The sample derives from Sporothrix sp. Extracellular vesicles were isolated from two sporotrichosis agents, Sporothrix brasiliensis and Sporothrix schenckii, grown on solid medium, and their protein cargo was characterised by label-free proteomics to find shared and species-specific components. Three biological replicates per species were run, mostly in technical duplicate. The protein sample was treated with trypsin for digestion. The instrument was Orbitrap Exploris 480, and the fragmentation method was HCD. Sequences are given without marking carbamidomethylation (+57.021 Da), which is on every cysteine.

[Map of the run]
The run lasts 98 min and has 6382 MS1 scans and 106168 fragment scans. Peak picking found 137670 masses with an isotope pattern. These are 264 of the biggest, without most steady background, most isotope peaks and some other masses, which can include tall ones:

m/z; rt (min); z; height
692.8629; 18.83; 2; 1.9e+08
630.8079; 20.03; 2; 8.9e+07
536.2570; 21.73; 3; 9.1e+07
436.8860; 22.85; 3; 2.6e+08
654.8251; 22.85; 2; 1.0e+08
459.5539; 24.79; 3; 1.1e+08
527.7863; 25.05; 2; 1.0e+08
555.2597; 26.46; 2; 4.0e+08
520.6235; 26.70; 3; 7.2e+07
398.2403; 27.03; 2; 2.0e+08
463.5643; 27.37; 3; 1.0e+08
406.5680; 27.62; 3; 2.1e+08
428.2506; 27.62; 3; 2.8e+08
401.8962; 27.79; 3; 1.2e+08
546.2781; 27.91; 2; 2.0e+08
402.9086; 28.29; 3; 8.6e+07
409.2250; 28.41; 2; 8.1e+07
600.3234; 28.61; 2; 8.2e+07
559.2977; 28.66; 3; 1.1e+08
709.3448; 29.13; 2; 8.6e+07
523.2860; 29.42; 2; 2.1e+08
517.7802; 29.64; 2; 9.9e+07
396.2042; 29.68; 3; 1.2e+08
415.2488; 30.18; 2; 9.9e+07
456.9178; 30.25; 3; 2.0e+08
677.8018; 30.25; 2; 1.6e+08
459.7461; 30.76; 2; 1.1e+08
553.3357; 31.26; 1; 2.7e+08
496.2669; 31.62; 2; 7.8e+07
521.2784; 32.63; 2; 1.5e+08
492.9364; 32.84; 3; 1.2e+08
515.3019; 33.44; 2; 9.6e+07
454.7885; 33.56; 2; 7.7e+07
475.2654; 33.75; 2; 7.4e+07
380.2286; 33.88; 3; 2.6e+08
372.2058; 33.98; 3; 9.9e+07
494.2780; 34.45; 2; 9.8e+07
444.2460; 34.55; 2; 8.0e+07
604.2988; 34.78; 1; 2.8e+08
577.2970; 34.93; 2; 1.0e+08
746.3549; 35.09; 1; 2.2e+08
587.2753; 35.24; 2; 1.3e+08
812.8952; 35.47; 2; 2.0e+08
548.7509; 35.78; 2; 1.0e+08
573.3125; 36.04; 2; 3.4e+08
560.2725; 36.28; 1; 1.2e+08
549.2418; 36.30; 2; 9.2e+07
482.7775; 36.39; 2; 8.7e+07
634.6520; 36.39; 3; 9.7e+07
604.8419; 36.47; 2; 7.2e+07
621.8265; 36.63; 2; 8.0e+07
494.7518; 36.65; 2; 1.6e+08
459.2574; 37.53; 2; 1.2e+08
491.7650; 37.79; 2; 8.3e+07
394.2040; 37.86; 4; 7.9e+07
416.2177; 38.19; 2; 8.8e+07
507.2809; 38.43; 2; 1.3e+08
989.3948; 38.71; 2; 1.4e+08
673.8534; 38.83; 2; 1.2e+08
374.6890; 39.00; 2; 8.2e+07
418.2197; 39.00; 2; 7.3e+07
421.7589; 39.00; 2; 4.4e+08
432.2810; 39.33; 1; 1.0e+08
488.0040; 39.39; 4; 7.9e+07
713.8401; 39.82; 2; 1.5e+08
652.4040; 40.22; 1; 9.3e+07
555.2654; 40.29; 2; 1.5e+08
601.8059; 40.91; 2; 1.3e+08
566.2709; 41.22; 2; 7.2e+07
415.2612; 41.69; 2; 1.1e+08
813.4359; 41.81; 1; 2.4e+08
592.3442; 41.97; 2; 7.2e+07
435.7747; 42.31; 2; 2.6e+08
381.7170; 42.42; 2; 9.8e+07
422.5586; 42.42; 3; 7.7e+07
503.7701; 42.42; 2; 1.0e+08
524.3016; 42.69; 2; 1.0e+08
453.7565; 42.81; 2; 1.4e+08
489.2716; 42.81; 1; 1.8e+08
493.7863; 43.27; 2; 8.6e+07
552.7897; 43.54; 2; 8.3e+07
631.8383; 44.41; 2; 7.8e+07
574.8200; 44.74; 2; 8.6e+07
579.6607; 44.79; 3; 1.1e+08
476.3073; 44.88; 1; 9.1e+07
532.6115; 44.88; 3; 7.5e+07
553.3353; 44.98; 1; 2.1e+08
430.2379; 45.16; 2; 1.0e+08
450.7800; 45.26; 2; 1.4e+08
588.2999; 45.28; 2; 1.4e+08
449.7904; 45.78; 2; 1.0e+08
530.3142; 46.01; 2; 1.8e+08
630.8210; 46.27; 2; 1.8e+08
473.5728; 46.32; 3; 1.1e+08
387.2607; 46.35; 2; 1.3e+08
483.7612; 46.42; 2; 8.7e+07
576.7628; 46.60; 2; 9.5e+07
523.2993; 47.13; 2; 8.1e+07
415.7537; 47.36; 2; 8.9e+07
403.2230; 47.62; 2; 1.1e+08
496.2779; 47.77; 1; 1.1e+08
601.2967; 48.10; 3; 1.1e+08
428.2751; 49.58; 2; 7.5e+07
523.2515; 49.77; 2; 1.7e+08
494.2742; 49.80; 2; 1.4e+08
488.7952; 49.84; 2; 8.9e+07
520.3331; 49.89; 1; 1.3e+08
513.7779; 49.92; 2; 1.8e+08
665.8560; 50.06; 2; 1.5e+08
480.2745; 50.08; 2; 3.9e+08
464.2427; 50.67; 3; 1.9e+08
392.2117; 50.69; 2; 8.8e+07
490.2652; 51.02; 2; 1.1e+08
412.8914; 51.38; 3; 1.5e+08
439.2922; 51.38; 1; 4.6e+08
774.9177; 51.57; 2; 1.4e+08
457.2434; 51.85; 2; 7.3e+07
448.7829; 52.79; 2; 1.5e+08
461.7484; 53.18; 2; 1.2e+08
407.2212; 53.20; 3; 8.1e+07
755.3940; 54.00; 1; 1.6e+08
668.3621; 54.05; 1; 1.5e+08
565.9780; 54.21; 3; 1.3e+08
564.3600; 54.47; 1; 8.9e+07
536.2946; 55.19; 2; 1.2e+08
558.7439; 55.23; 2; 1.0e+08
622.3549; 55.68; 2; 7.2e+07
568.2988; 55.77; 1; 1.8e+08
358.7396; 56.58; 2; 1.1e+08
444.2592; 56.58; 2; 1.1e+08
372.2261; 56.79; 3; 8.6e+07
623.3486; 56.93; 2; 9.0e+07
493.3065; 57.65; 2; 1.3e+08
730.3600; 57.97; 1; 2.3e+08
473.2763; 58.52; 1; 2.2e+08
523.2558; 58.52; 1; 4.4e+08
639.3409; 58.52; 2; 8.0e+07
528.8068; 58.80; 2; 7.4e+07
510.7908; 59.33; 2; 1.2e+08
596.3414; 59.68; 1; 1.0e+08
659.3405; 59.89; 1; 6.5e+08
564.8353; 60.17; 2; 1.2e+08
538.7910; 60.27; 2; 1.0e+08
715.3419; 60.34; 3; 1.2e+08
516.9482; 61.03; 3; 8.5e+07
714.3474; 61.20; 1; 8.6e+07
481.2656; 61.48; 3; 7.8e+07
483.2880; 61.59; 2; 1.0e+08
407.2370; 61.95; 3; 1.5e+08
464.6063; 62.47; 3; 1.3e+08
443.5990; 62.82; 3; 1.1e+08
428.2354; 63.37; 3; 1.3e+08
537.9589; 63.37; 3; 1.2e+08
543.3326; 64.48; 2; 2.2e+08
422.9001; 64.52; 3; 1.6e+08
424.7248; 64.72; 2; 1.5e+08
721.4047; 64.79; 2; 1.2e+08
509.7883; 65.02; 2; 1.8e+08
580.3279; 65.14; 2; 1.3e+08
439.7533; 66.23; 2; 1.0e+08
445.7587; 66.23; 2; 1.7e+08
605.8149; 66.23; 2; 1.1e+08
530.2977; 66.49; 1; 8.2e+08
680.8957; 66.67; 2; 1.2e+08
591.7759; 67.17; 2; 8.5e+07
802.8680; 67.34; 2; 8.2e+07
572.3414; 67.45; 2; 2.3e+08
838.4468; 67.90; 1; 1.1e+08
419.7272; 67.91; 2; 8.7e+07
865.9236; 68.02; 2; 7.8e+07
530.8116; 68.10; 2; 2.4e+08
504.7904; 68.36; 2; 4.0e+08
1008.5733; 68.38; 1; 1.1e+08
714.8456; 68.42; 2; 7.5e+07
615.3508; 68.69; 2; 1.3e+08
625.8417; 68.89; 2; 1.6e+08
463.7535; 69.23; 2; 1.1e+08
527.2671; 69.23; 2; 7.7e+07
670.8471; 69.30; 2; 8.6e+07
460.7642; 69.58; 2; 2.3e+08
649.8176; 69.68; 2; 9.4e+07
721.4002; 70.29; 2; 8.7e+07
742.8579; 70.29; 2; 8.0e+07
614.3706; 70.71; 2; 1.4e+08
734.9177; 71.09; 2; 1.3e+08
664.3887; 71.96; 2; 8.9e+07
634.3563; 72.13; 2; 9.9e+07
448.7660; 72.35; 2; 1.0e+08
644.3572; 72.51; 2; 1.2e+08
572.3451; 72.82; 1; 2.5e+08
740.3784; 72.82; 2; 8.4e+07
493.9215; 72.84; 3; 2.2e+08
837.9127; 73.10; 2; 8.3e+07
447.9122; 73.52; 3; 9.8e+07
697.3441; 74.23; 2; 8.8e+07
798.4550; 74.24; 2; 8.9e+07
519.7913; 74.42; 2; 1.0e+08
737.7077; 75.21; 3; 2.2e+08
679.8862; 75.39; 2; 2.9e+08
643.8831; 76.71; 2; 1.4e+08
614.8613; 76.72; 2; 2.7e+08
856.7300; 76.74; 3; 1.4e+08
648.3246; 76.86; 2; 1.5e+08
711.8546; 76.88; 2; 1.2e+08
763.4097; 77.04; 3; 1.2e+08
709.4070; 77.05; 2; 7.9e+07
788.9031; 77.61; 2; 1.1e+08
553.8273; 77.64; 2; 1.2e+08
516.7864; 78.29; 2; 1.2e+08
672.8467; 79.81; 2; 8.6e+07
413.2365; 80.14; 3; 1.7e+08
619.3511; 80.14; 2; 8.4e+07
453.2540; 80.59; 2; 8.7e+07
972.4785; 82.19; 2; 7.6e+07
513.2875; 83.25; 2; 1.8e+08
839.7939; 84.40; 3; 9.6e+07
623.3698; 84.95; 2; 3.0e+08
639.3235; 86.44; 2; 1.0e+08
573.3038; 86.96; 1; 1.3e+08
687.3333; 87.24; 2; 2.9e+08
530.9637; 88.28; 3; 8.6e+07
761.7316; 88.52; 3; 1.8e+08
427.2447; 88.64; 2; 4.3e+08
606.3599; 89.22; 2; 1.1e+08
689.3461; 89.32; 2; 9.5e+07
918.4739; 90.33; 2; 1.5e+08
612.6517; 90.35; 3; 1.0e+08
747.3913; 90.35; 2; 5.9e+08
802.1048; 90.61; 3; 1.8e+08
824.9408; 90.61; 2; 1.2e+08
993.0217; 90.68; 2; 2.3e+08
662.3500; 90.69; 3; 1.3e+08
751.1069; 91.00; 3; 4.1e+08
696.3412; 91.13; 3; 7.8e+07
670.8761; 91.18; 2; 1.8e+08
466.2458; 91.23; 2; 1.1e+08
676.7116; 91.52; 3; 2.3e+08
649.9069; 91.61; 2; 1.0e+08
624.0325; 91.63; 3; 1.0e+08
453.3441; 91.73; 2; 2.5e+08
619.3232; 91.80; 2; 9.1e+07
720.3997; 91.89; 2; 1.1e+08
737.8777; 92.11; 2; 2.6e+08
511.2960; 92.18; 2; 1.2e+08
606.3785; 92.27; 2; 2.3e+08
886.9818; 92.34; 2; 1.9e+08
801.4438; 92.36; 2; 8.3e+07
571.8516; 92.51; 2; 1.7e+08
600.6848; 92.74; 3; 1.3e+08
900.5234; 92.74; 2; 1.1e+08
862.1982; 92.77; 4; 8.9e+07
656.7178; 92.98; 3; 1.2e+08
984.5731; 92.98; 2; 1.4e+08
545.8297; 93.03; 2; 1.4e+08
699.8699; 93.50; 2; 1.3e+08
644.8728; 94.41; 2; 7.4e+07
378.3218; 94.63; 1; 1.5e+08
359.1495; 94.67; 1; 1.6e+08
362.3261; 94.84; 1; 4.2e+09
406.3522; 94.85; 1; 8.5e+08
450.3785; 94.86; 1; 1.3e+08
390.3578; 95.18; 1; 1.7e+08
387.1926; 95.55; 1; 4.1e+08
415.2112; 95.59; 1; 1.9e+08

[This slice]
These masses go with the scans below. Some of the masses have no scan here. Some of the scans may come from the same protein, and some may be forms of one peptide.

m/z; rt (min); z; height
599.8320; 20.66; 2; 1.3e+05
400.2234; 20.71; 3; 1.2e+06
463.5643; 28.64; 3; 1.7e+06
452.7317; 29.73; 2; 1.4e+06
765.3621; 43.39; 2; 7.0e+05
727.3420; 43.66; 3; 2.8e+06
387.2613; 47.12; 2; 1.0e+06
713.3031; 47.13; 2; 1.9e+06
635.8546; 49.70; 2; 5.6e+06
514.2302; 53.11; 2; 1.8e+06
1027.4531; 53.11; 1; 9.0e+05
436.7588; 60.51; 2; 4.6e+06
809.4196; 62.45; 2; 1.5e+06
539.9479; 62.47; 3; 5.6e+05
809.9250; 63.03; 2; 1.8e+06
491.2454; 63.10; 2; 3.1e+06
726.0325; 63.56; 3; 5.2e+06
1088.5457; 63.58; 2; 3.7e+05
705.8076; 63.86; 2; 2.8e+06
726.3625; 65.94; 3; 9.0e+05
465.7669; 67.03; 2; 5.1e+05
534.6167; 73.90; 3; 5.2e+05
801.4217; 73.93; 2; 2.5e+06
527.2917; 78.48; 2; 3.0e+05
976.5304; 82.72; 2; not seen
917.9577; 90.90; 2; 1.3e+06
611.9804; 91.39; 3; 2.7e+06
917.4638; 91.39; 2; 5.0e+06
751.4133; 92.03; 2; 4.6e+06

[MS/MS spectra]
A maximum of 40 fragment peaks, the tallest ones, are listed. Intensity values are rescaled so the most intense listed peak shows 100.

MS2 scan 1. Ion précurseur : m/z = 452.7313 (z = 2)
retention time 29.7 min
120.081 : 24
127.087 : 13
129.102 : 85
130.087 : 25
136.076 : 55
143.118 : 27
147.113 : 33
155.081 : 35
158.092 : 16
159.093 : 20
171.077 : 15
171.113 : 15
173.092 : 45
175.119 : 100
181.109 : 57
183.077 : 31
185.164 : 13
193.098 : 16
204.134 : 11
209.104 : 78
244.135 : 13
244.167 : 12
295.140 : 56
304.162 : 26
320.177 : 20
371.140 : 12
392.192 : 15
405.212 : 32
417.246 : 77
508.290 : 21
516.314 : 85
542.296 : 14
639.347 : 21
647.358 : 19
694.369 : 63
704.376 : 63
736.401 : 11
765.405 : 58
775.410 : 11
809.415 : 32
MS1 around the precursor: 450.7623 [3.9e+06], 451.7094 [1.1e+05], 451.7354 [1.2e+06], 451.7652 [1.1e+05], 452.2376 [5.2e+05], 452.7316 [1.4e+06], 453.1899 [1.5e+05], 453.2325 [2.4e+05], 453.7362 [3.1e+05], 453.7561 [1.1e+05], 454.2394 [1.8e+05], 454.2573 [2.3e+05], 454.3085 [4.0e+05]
Assignment: EAGMVIER (0.99)
Peak identities:
  175.119 y1
  304.162 y2
  417.246 y3
  516.314 y4
  647.358 y5
  704.376 y6
  775.410 y7
  158.092 y1-NH3
  183.077 b2-H2O
  371.140 b4-H2O
  173.092 a2

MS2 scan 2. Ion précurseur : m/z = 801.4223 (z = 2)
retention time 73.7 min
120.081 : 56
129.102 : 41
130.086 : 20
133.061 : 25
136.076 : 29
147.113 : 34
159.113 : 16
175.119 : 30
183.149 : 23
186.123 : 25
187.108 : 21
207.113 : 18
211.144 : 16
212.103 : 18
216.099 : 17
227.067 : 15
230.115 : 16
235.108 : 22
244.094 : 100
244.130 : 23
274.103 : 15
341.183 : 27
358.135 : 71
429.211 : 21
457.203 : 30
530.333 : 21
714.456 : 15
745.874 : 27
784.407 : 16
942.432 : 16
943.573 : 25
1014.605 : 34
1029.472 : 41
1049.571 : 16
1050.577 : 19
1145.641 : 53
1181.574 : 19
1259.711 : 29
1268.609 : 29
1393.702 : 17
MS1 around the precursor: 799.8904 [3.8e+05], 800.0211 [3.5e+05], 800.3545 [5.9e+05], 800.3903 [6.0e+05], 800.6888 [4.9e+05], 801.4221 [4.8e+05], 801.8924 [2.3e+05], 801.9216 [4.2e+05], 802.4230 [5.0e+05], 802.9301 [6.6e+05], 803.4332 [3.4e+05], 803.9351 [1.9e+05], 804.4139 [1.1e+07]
Assignment: DQNVMATQAIANVVK (0.99)
Peak identities:
  147.113 y1
  530.333 y5
  714.456 y7
  943.573 y9
  1014.605 y10
  1145.641 y11
  244.094 b2
  358.135 b3
  457.203 b4
  129.102 y1-H2O
  130.086 y1-NH3
  227.067 b2-NH3
  216.099 a2
  429.211 a4

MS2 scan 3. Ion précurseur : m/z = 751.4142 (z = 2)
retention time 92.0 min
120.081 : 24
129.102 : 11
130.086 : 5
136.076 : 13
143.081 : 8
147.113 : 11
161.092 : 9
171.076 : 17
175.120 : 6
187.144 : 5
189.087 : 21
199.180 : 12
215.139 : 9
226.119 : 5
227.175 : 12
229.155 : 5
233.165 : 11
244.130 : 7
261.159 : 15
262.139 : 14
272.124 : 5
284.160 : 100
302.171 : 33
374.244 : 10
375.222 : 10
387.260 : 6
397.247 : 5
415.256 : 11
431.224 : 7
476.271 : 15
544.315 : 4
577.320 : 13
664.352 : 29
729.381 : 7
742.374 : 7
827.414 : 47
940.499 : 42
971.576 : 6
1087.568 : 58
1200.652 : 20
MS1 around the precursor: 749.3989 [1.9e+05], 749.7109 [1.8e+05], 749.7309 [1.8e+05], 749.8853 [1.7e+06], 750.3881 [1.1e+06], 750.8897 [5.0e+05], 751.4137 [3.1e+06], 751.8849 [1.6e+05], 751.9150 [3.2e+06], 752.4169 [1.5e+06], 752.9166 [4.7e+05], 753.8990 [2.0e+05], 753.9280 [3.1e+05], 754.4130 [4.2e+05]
Assignment: STLLFLYSSTLEK (0.99)
Peak identities:
  147.113 y1
  577.320 y5
  664.352 y6
  827.414 y7
  940.499 y8
  1087.568 y9
  1200.652 y10
  189.087 b2
  302.171 b3
  415.256 b4
  129.102 y1-H2O
  130.086 y1-NH3
  171.076 b2-H2O
  284.160 b3-H2O
  397.247 b4-H2O
  544.315 b5-H2O
  161.092 a2
  387.260 a4
  187.144 int TL-CO
  199.180 int LL-CO
  215.139 int TL
  227.175 int LL
  233.165 int LF-CO
  261.159 int LF
  374.244 int LLF
  120.081 Imm-F
  136.076 Imm-Y

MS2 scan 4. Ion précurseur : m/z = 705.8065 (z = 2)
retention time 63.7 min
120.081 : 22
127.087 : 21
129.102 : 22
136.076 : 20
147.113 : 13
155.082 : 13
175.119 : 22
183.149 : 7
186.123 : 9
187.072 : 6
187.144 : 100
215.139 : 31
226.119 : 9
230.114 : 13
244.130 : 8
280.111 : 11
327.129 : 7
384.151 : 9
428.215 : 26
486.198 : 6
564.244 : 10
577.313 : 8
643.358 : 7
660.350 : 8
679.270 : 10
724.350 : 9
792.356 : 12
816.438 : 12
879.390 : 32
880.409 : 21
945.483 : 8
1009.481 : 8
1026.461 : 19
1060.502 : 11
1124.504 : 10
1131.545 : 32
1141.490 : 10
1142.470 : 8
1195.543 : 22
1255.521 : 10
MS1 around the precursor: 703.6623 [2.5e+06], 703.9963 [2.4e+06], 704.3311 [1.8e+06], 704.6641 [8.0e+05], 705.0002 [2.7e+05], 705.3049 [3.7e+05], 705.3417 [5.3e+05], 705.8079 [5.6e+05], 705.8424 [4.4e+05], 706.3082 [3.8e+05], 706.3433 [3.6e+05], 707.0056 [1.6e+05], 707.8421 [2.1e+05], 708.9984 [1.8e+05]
Assignment: GPNDFSLDEMER via the M+1 peak (0.99)
Peak identities:
  175.119 y1
  564.244 y4
  679.270 y5
  792.356 y6
  879.390 y7
  1026.461 y8
  1141.490 y9
  1255.521 y10
  155.082 b2
  384.151 b4
  127.087 a2
  327.129 int PND
  120.081 Imm-F

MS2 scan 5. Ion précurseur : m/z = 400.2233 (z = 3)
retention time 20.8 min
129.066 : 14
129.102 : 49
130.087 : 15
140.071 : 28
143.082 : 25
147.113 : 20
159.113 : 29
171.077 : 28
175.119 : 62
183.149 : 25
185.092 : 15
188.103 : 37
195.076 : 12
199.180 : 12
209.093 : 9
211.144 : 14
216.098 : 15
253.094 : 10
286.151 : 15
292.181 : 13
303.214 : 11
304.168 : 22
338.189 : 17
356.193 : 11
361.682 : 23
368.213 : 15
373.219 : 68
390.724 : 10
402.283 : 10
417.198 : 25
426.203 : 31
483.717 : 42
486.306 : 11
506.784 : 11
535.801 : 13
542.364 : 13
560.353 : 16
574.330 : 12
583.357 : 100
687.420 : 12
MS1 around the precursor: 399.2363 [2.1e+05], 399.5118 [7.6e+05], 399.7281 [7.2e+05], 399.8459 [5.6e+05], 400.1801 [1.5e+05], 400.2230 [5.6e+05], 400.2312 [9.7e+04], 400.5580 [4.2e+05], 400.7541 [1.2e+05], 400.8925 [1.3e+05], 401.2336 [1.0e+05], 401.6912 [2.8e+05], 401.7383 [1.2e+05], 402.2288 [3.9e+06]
Assignment: SVHDSLSAVKR (0.99)
Peak identities:
  175.119 y1
  303.214 y2
  402.283 y3
  560.353 y5
  506.784 y9 2+
  338.189 y9 3+
  159.113 a2

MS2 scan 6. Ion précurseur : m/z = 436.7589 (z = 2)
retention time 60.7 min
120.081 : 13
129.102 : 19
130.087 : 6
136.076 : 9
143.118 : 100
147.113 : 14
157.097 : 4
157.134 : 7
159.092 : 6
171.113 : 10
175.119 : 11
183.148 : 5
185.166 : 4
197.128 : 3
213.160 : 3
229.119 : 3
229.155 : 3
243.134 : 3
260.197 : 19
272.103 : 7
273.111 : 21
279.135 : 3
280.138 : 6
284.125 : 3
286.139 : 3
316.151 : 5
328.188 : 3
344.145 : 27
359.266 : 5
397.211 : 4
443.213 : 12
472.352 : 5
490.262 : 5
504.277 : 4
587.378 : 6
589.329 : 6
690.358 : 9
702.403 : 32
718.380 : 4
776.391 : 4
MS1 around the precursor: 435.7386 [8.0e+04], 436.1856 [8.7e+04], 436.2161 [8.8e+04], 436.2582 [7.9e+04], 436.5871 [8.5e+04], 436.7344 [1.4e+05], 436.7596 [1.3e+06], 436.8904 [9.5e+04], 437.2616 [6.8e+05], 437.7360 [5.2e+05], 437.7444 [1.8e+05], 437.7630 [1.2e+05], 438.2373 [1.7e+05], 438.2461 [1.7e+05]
Assignment: GIDDLVLK (0.99)
Peak identities:
  147.113 y1
  260.197 y2
  359.266 y3
  472.352 y4
  587.378 y5
  702.403 y6
  171.113 b2
  286.139 b3
  129.102 y1-H2O
  130.087 y1-NH3
  143.118 a2
  185.166 int LV-CO
  213.160 int LV
  229.119 int ID
  328.188 int DLV
  344.145 int IDD
  443.213 int DDLV

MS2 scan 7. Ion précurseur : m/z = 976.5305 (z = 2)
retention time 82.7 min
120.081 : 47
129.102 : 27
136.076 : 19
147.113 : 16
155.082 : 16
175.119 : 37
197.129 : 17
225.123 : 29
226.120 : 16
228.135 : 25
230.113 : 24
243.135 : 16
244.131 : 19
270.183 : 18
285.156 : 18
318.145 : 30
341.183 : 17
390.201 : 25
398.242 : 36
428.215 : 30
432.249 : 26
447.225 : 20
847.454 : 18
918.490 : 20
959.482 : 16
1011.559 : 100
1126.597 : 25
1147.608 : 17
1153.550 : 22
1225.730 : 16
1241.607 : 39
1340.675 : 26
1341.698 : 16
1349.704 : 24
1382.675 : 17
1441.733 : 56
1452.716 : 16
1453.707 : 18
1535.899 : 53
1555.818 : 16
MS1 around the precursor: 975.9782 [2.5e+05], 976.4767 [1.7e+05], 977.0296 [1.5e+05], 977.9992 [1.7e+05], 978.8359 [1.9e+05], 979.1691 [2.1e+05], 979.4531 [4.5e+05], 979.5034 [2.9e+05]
Assignment: LGVQITVDDPQQLEQIR (0.99)
Peak identities:
  175.119 y1
  1011.559 y8
  1126.597 y9
  1241.607 y10
  1340.675 y11
  1441.733 y12
  270.183 b3
  398.242 b4
  285.156 int GVQ

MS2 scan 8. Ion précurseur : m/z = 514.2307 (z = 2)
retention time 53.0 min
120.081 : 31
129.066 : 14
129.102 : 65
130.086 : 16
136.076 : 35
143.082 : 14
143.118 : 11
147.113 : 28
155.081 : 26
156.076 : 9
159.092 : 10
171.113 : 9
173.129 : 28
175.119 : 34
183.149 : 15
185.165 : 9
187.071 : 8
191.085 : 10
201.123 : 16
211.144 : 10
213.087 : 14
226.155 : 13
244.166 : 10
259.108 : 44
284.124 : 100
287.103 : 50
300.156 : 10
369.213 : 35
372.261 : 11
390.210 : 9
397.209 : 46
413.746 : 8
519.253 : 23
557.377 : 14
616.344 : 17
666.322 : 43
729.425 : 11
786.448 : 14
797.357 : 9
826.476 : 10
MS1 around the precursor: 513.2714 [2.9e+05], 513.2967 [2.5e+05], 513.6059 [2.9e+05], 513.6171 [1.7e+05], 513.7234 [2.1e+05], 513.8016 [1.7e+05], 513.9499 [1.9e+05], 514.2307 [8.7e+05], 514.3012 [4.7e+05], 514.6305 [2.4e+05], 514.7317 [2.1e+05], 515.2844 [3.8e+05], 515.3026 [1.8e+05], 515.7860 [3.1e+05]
Assignment: (+42.01)-TSMFEQSR (0.95)
Peak identities:
  175.119 y1
  390.210 y3
  519.253 y4
  666.322 y5
  797.357 y6
  213.087 b2-H2O
  120.081 Imm-F

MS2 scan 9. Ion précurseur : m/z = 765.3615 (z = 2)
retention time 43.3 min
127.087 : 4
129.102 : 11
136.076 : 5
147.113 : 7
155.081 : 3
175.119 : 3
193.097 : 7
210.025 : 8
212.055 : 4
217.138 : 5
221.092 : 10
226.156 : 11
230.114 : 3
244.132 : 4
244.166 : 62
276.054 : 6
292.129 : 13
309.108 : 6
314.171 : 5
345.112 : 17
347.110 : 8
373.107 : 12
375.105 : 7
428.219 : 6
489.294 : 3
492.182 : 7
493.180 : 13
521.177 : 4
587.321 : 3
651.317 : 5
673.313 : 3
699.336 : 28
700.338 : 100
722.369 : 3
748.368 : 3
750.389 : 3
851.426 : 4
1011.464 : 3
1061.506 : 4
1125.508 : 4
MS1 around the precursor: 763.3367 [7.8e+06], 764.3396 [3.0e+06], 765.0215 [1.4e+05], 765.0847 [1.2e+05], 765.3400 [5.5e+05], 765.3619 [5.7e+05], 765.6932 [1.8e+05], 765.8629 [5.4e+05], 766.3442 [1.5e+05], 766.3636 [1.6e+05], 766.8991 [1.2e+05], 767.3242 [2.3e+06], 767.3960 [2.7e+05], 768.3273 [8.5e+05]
Assignment: GYALNCTVASQAM(+15.99)K (0.90)
Peak identities:
  147.113 y1
  651.317 y6
  750.389 y7
  851.426 y8
  1011.464 y9
  1125.508 y10
  221.092 b2
  292.129 b3
  129.102 y1-H2O
  1061.506 y10-CH4SO
  193.097 a2
  136.076 Imm-Y

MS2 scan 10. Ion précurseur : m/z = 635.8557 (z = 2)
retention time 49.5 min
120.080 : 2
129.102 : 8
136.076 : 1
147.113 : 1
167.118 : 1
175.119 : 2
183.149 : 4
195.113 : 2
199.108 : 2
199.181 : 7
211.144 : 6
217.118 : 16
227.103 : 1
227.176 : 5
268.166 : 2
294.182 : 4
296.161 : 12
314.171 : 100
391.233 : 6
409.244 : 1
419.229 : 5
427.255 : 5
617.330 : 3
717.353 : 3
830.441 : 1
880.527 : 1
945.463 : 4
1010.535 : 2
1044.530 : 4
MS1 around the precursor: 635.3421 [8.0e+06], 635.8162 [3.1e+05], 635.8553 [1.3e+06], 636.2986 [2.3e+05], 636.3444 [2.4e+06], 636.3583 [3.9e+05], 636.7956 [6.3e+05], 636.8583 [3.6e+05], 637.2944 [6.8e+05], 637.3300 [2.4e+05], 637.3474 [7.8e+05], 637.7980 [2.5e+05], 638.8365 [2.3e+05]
Assignment: ILVDLAQQQDK (0.90)
Peak identities:
  147.113 y1
  717.353 y6
  830.441 y7
  945.463 y8
  1044.530 y9
  227.176 b2
  129.102 y1-H2O
  199.181 a2

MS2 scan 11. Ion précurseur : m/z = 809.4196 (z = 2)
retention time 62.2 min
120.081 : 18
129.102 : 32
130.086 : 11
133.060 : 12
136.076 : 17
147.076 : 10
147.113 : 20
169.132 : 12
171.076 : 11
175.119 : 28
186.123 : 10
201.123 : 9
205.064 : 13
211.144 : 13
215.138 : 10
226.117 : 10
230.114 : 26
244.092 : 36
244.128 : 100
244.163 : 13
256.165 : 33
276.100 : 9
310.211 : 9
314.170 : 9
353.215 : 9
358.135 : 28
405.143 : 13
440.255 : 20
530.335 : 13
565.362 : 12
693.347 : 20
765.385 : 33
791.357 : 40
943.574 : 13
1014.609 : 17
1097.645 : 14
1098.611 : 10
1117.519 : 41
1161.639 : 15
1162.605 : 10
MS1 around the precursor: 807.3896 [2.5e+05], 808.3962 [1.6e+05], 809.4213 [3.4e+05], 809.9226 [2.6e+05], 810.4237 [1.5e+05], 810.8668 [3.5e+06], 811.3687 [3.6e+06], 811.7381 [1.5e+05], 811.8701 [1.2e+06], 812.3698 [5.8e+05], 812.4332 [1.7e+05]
Against scan 2, this peptide measures about 15.99 Da heavier. Recurring here: scan 2's b2, b3, y1, y5, y9 and y10. Shifted by that mass: scan 2's y11 to 1161.639.
Assignment: DQNVM(+15.99)ATQAIANVVK (0.99)
Peak identities:
  147.113 y1
  530.335 y5
  943.574 y9
  1014.609 y10
  1161.639 y11
  244.092 b2
  358.135 b3
  129.102 y1-H2O
  130.086 y1-NH3
  1097.645 y11-CH4SO

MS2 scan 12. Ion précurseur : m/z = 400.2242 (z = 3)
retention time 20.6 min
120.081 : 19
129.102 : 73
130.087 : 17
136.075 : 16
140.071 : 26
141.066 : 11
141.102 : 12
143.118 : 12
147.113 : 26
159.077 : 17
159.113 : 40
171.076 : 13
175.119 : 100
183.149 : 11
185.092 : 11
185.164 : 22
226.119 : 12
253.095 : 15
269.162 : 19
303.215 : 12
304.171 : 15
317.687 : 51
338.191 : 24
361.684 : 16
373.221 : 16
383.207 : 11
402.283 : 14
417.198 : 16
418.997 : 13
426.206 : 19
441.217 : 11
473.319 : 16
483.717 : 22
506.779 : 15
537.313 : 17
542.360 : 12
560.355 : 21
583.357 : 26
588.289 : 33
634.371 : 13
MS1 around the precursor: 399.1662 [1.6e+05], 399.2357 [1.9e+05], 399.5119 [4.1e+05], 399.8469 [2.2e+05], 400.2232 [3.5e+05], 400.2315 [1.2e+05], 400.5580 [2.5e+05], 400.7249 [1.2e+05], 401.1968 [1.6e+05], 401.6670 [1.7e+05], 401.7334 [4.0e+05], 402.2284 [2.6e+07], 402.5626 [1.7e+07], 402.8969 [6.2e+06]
The same precursor as scan 5 and at about the same time. The peaks in common include scan 5's y1, y2, y3, y5, y9 2+ and y9 3+.
Assignment: SVHDSLSAVKR (0.99)
Peak identities:
  175.119 y1
  303.215 y2
  402.283 y3
  473.319 y4
  560.355 y5
  506.779 y9 2+
  338.191 y9 3+
  159.113 a2

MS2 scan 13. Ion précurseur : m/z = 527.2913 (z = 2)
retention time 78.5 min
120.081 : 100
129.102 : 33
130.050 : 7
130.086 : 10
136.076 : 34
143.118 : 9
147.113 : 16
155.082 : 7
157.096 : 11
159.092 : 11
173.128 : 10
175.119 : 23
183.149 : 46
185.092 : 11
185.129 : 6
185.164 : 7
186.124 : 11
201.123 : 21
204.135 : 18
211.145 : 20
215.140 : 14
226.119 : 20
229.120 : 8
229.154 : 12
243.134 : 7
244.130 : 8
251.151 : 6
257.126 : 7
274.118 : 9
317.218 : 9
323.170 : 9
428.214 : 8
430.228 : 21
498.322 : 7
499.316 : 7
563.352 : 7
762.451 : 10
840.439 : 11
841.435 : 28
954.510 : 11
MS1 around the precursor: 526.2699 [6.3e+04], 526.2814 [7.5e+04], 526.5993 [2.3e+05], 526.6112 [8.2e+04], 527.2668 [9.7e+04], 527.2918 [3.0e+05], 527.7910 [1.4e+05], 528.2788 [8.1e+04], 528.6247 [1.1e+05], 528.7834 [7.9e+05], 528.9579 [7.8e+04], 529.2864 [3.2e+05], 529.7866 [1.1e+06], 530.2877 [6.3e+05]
Assignment: GSFAQVFLGK (0.99)
Peak identities:
  147.113 y1
  204.135 y2
  317.218 y3
  563.352 y5
  762.451 y7
  129.102 y1-H2O
  130.086 y1-NH3
  186.124 y2-H2O
  274.118 b3-H2O
  120.081 Imm-F

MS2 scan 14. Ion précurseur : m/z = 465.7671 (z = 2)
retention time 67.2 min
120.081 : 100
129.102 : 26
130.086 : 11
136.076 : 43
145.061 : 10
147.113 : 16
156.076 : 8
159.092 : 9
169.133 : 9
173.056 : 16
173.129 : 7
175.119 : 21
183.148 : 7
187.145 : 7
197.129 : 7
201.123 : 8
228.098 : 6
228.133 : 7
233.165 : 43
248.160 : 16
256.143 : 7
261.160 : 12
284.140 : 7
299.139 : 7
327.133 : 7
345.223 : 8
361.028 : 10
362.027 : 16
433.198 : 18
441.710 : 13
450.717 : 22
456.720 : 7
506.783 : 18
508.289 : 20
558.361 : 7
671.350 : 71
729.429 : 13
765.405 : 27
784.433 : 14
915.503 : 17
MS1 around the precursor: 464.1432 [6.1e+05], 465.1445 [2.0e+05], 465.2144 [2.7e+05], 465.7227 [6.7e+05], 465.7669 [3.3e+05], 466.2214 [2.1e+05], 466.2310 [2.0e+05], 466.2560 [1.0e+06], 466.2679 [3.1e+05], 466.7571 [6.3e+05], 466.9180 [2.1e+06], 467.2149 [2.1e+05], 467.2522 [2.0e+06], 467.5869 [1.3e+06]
Assignment: (+43.01)-ESLLNIAK (0.20) or (+43.01)-ESLINIAK (0.20) or something else (0.60)
I/L variants: identical fragment masses.
Peak identities for the first candidate:
  147.113 y1
  558.361 y5
  173.056 b1
  784.433 b7
  129.102 y1-H2O
  130.086 y1-NH3
  201.123 y2-NH3
  145.061 a1

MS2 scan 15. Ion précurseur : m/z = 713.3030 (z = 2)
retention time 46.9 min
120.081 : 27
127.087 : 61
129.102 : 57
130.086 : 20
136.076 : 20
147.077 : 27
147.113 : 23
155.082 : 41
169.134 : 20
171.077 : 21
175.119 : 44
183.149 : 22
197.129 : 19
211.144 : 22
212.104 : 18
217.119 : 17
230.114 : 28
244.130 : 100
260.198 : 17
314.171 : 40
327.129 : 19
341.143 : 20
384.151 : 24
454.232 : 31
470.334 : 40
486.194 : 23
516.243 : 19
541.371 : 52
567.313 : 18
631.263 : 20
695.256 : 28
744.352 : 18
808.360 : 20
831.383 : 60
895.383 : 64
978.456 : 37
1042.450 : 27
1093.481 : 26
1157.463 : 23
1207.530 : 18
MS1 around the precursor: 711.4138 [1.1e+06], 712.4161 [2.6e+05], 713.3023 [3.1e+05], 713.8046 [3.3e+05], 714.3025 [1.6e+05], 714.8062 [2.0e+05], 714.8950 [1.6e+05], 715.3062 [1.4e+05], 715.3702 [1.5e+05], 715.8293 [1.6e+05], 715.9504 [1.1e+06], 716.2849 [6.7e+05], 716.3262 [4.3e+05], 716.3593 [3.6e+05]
Assignment: GPNDFSLDEM(+15.99)ER (0.99)
Peak identities:
  175.119 y1
  895.383 y7
  1042.450 y8
  155.082 b2
  384.151 b4
  516.243 y4-CH4SO
  744.352 y6-CH4SO
  831.383 y7-CH4SO
  978.456 y8-CH4SO
  1093.481 y9-CH4SO
  1207.530 y10-CH4SO
  127.087 a2
  327.129 int PND
  120.081 Imm-F

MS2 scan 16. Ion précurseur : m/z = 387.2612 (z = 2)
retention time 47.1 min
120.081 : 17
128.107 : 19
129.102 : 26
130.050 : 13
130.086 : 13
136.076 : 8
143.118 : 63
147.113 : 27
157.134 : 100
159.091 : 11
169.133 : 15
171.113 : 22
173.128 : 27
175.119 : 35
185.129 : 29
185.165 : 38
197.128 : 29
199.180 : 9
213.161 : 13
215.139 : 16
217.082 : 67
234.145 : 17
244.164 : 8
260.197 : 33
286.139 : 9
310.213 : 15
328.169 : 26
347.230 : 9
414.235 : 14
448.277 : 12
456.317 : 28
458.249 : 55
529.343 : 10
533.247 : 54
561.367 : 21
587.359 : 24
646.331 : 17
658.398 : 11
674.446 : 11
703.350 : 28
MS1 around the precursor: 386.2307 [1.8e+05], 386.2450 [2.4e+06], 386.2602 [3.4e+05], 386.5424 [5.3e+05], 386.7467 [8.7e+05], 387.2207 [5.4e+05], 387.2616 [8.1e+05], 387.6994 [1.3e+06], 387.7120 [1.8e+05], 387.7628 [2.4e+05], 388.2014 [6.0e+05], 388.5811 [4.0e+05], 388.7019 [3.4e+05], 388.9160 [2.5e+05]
Assignment: VLLTSIK (0.95)
Peak identities:
  147.113 y1
  260.197 y2
  347.230 y3
  448.277 y4
  561.367 y5
  674.446 y6
  213.161 b2
  129.102 y1-H2O
  130.086 y1-NH3
  185.165 a2

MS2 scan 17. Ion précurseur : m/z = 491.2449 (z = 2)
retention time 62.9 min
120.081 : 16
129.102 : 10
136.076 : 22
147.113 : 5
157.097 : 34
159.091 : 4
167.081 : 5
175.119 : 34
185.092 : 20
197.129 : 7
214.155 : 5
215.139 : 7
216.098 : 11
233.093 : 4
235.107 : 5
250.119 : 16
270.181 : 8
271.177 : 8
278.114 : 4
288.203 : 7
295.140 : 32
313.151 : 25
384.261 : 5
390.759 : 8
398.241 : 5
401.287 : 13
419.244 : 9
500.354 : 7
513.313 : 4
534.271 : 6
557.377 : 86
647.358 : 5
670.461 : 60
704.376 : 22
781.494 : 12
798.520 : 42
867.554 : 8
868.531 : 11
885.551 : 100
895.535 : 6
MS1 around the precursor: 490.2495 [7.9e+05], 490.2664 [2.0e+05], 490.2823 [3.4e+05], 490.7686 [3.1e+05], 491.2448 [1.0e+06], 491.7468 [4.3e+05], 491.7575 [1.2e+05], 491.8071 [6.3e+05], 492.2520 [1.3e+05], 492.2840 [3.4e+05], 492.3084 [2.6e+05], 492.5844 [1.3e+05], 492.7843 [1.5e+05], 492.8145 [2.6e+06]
Assignment: NYGLDLMR (0.98)
Peak identities:
  175.119 y1
  419.244 y3
  534.271 y4
  647.358 y5
  704.376 y6
  278.114 b2
  250.119 a2
  136.076 Imm-Y

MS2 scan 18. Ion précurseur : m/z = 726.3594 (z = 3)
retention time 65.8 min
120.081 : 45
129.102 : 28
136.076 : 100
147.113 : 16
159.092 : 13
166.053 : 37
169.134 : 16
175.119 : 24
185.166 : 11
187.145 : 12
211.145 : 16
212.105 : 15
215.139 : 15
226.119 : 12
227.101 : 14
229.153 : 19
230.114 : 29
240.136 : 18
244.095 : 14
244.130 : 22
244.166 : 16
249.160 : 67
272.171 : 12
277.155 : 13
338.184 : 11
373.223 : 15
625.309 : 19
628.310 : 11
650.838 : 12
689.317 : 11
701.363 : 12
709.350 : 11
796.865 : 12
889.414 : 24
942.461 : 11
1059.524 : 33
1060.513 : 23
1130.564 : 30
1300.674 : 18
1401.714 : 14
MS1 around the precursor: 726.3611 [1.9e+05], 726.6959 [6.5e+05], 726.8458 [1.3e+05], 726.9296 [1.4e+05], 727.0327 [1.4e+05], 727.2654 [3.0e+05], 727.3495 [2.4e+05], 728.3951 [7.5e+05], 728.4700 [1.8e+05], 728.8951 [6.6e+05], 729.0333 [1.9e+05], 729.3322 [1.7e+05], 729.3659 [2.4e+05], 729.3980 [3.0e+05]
Assignment: YLQN(+0.98)GAQTGLAGLYTHDTPR (0.85) or something else (0.15)
Peak identities:
  175.119 y1
  272.171 y2
  373.223 y3
  625.309 y5
  889.414 y7
  1059.524 y9
  1130.564 y10
  1300.674 y12
  650.838 y12 2+
  1401.714 y13
  701.363 y13 2+
  277.155 b2
  942.461 y18-NH3 2+
  249.160 a2
  212.105 int QT-H2O
  230.114 int QT
  244.095 int QN(+0.98)
  136.076 Imm-Y

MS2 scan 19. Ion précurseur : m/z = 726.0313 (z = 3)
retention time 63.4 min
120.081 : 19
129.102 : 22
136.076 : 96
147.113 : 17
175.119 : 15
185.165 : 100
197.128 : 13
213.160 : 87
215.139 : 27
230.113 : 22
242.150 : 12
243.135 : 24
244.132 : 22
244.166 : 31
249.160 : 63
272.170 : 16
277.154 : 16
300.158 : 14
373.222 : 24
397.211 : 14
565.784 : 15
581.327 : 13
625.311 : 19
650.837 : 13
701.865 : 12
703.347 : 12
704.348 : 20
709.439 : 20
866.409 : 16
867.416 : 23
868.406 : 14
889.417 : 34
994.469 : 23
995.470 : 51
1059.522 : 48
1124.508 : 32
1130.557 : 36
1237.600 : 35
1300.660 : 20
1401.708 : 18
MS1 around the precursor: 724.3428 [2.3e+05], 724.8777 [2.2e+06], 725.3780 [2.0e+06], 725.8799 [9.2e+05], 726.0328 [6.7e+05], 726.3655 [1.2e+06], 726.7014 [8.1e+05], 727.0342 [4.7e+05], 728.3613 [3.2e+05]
Relative to scan 18, the neutral mass is about 0.98 Da lighter. Shared peaks include scan 18's y3, y5, y7, y9, y10, y12, y12 2+ and y13.
Assignment: YLQNGAQTGLAGLYTHDTPR (0.99)
Peak identities:
  175.119 y1
  272.170 y2
  373.222 y3
  625.311 y5
  889.417 y7
  1059.522 y9
  1130.557 y10
  565.784 y10 2+
  1300.660 y12
  650.837 y12 2+
  1401.708 y13
  277.154 b2
  249.160 a2
  242.150 int GLA
  136.076 Imm-Y

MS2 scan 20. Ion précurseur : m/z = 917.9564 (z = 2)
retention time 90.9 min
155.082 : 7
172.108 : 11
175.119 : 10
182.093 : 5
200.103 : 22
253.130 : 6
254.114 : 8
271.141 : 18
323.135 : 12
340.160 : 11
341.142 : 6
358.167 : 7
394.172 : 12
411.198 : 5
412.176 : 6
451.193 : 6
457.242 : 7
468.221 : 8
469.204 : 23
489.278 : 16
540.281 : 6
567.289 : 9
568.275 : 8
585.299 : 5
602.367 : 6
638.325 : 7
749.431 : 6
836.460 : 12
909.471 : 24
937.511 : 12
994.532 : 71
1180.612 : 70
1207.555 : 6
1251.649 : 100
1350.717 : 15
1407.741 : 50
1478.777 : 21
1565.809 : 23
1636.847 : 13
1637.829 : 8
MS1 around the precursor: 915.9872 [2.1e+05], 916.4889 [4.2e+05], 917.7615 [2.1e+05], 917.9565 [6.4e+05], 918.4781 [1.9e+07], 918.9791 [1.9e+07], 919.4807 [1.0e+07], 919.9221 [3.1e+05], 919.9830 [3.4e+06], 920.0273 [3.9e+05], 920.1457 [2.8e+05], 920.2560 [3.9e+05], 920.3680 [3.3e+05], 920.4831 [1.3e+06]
Assignment: SSPPNRIKADWMYNR (0.20) or ATGATLLSTLSDLN(+0.98)GDER (0.15) or something else (0.65)
More than one peptide fits the precursor and some of the fragments.
Peak identities for the first candidate:
  175.119 y1
  469.204 y7-H2O 2+
  254.114 b3-H2O

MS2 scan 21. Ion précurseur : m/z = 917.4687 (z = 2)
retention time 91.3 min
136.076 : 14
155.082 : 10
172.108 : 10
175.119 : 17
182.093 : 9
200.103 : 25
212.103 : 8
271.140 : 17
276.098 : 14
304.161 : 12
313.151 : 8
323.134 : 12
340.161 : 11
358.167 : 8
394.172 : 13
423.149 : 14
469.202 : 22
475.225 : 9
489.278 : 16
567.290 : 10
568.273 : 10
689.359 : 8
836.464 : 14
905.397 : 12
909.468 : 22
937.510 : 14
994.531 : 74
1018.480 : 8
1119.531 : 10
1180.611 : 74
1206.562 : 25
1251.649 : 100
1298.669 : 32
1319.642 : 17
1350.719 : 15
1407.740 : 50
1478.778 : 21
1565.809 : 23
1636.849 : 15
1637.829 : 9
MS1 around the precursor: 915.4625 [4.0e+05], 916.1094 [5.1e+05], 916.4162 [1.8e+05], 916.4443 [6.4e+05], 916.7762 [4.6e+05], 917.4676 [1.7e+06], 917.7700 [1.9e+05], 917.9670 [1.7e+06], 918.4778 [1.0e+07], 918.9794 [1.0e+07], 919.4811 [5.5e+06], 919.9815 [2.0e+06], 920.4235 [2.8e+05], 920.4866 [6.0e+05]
Assignment: ATGATLLSTLSDLNGDER (0.90)
Peak identities:
  175.119 y1
  304.161 y2
  905.397 y8
  1018.480 y9
  1119.531 y10
  1206.562 y11
  1319.642 y12
  155.082 b2-H2O
  212.103 b3-H2O

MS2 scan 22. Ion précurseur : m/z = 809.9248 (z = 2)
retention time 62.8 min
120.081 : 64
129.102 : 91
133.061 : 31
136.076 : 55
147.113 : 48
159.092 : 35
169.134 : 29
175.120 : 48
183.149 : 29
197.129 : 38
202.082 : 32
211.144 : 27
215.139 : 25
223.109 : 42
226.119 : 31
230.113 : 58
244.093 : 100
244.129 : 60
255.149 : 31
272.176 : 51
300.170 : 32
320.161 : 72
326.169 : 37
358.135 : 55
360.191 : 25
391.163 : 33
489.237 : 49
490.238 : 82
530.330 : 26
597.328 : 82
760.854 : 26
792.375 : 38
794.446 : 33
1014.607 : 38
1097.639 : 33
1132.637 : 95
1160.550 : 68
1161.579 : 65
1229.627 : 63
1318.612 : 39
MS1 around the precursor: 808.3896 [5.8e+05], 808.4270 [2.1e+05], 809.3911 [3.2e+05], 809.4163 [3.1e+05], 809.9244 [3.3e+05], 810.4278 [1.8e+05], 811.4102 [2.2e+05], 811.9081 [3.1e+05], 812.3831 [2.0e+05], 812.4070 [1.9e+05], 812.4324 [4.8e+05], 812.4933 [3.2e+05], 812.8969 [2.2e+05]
Assignment: DQNVM(+15.99)ATQAIANVVK via the M+1 peak (0.75) or something else (0.25)
Peak identities:
  147.113 y1
  530.330 y5
  244.093 b2
  358.135 b3
  129.102 y1-H2O

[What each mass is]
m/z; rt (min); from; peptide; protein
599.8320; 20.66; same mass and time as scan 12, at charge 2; SVHDSLSAVKR; cct1
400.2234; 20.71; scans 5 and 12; SVHDSLSAVKR; cct1
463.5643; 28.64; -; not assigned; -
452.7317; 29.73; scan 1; EAGMVIER; cct1
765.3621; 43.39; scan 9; GYALNCTVASQAM(+15.99)K; cct1
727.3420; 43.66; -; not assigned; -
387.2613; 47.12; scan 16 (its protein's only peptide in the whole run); VLLTSIK; Ankyrin repeat protein (A0ABP0CT85) (rests on one peptide)
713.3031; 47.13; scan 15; GPNDFSLDEM(+15.99)ER; cct1
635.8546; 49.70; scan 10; ILVDLAQQQDK; cct1
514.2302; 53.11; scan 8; (+42.01)-TSMFEQSR; cct1
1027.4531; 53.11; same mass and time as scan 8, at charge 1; (+42.01)-TSMFEQSR; cct1
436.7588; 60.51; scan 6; GIDDLVLK; cct1
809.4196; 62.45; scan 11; DQNVM(+15.99)ATQAIANVVK; cct1
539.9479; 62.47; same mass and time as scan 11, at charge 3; DQNVM(+15.99)ATQAIANVVK; cct1
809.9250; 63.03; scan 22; DQNVM(+15.99)ATQAIANVVK via the M+1 peak (uncertain); cct1, if the peptide is right
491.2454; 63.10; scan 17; NYGLDLMR; cct1
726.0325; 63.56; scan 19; YLQNGAQTGLAGLYTHDTPR; NADH dehydrogenase (Ubiquinone) 1 alpha subcomplex 5 (A0ABP0DNR3)
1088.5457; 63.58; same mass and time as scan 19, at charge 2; YLQNGAQTGLAGLYTHDTPR; NADH dehydrogenase (Ubiquinone) 1 alpha subcomplex 5 (A0ABP0DNR3)
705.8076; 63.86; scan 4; GPNDFSLDEMER via the M+1 peak; cct1
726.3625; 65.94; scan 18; YLQN(+0.98)GAQTGLAGLYTHDTPR; NADH dehydrogenase (Ubiquinone) 1 alpha subcomplex 5 (A0ABP0DNR3)
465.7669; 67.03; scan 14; (+43.01)-ESLLNIAK (only a guess); cct1, if the peptide is right
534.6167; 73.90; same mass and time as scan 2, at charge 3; DQNVMATQAIANVVK; cct1
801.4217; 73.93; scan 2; DQNVMATQAIANVVK; cct1
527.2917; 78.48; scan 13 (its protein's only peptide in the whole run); GSFAQVFLGK; ATG1 (rests on one peptide)
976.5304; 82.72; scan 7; LGVQITVDDPQQLEQIR; cct1
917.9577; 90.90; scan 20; SSPPNRIKADWMYNR (only a guess); -
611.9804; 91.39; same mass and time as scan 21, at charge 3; ATGATLLSTLSDLNGDER; cct1
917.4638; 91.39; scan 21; ATGATLLSTLSDLNGDER; cct1
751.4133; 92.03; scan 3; STLLFLYSSTLEK; NADH dehydrogenase (Ubiquinone) 1 alpha subcomplex 5 (A0ABP0DNR3)

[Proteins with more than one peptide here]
- Scans 1, 2, 4, 5, 6, 7, 8, 9, 10, 11, 12, 15, 17 and 21: 11 peptides of T-complex protein 1 subunit alpha (cct1, A0ABP0C7G3, Sporothrix eucalyptigena). These scans cover residues 2-9, 27-41, 82-92, 221-234, 256-272, 275-282, 299-306, 330-347, 387-409 and 546-553 of its 607 residues. Scans 14 and 22 may belong here too.
- Scans 3, 18 and 19: 2 peptides of NADH dehydrogenase (Ubiquinone) 1 alpha subcomplex 5 (SEPCBS119000_003464, A0ABP0DNR3, Sporothrix epigloea). These scans cover residues 16-48 of its 243 residues.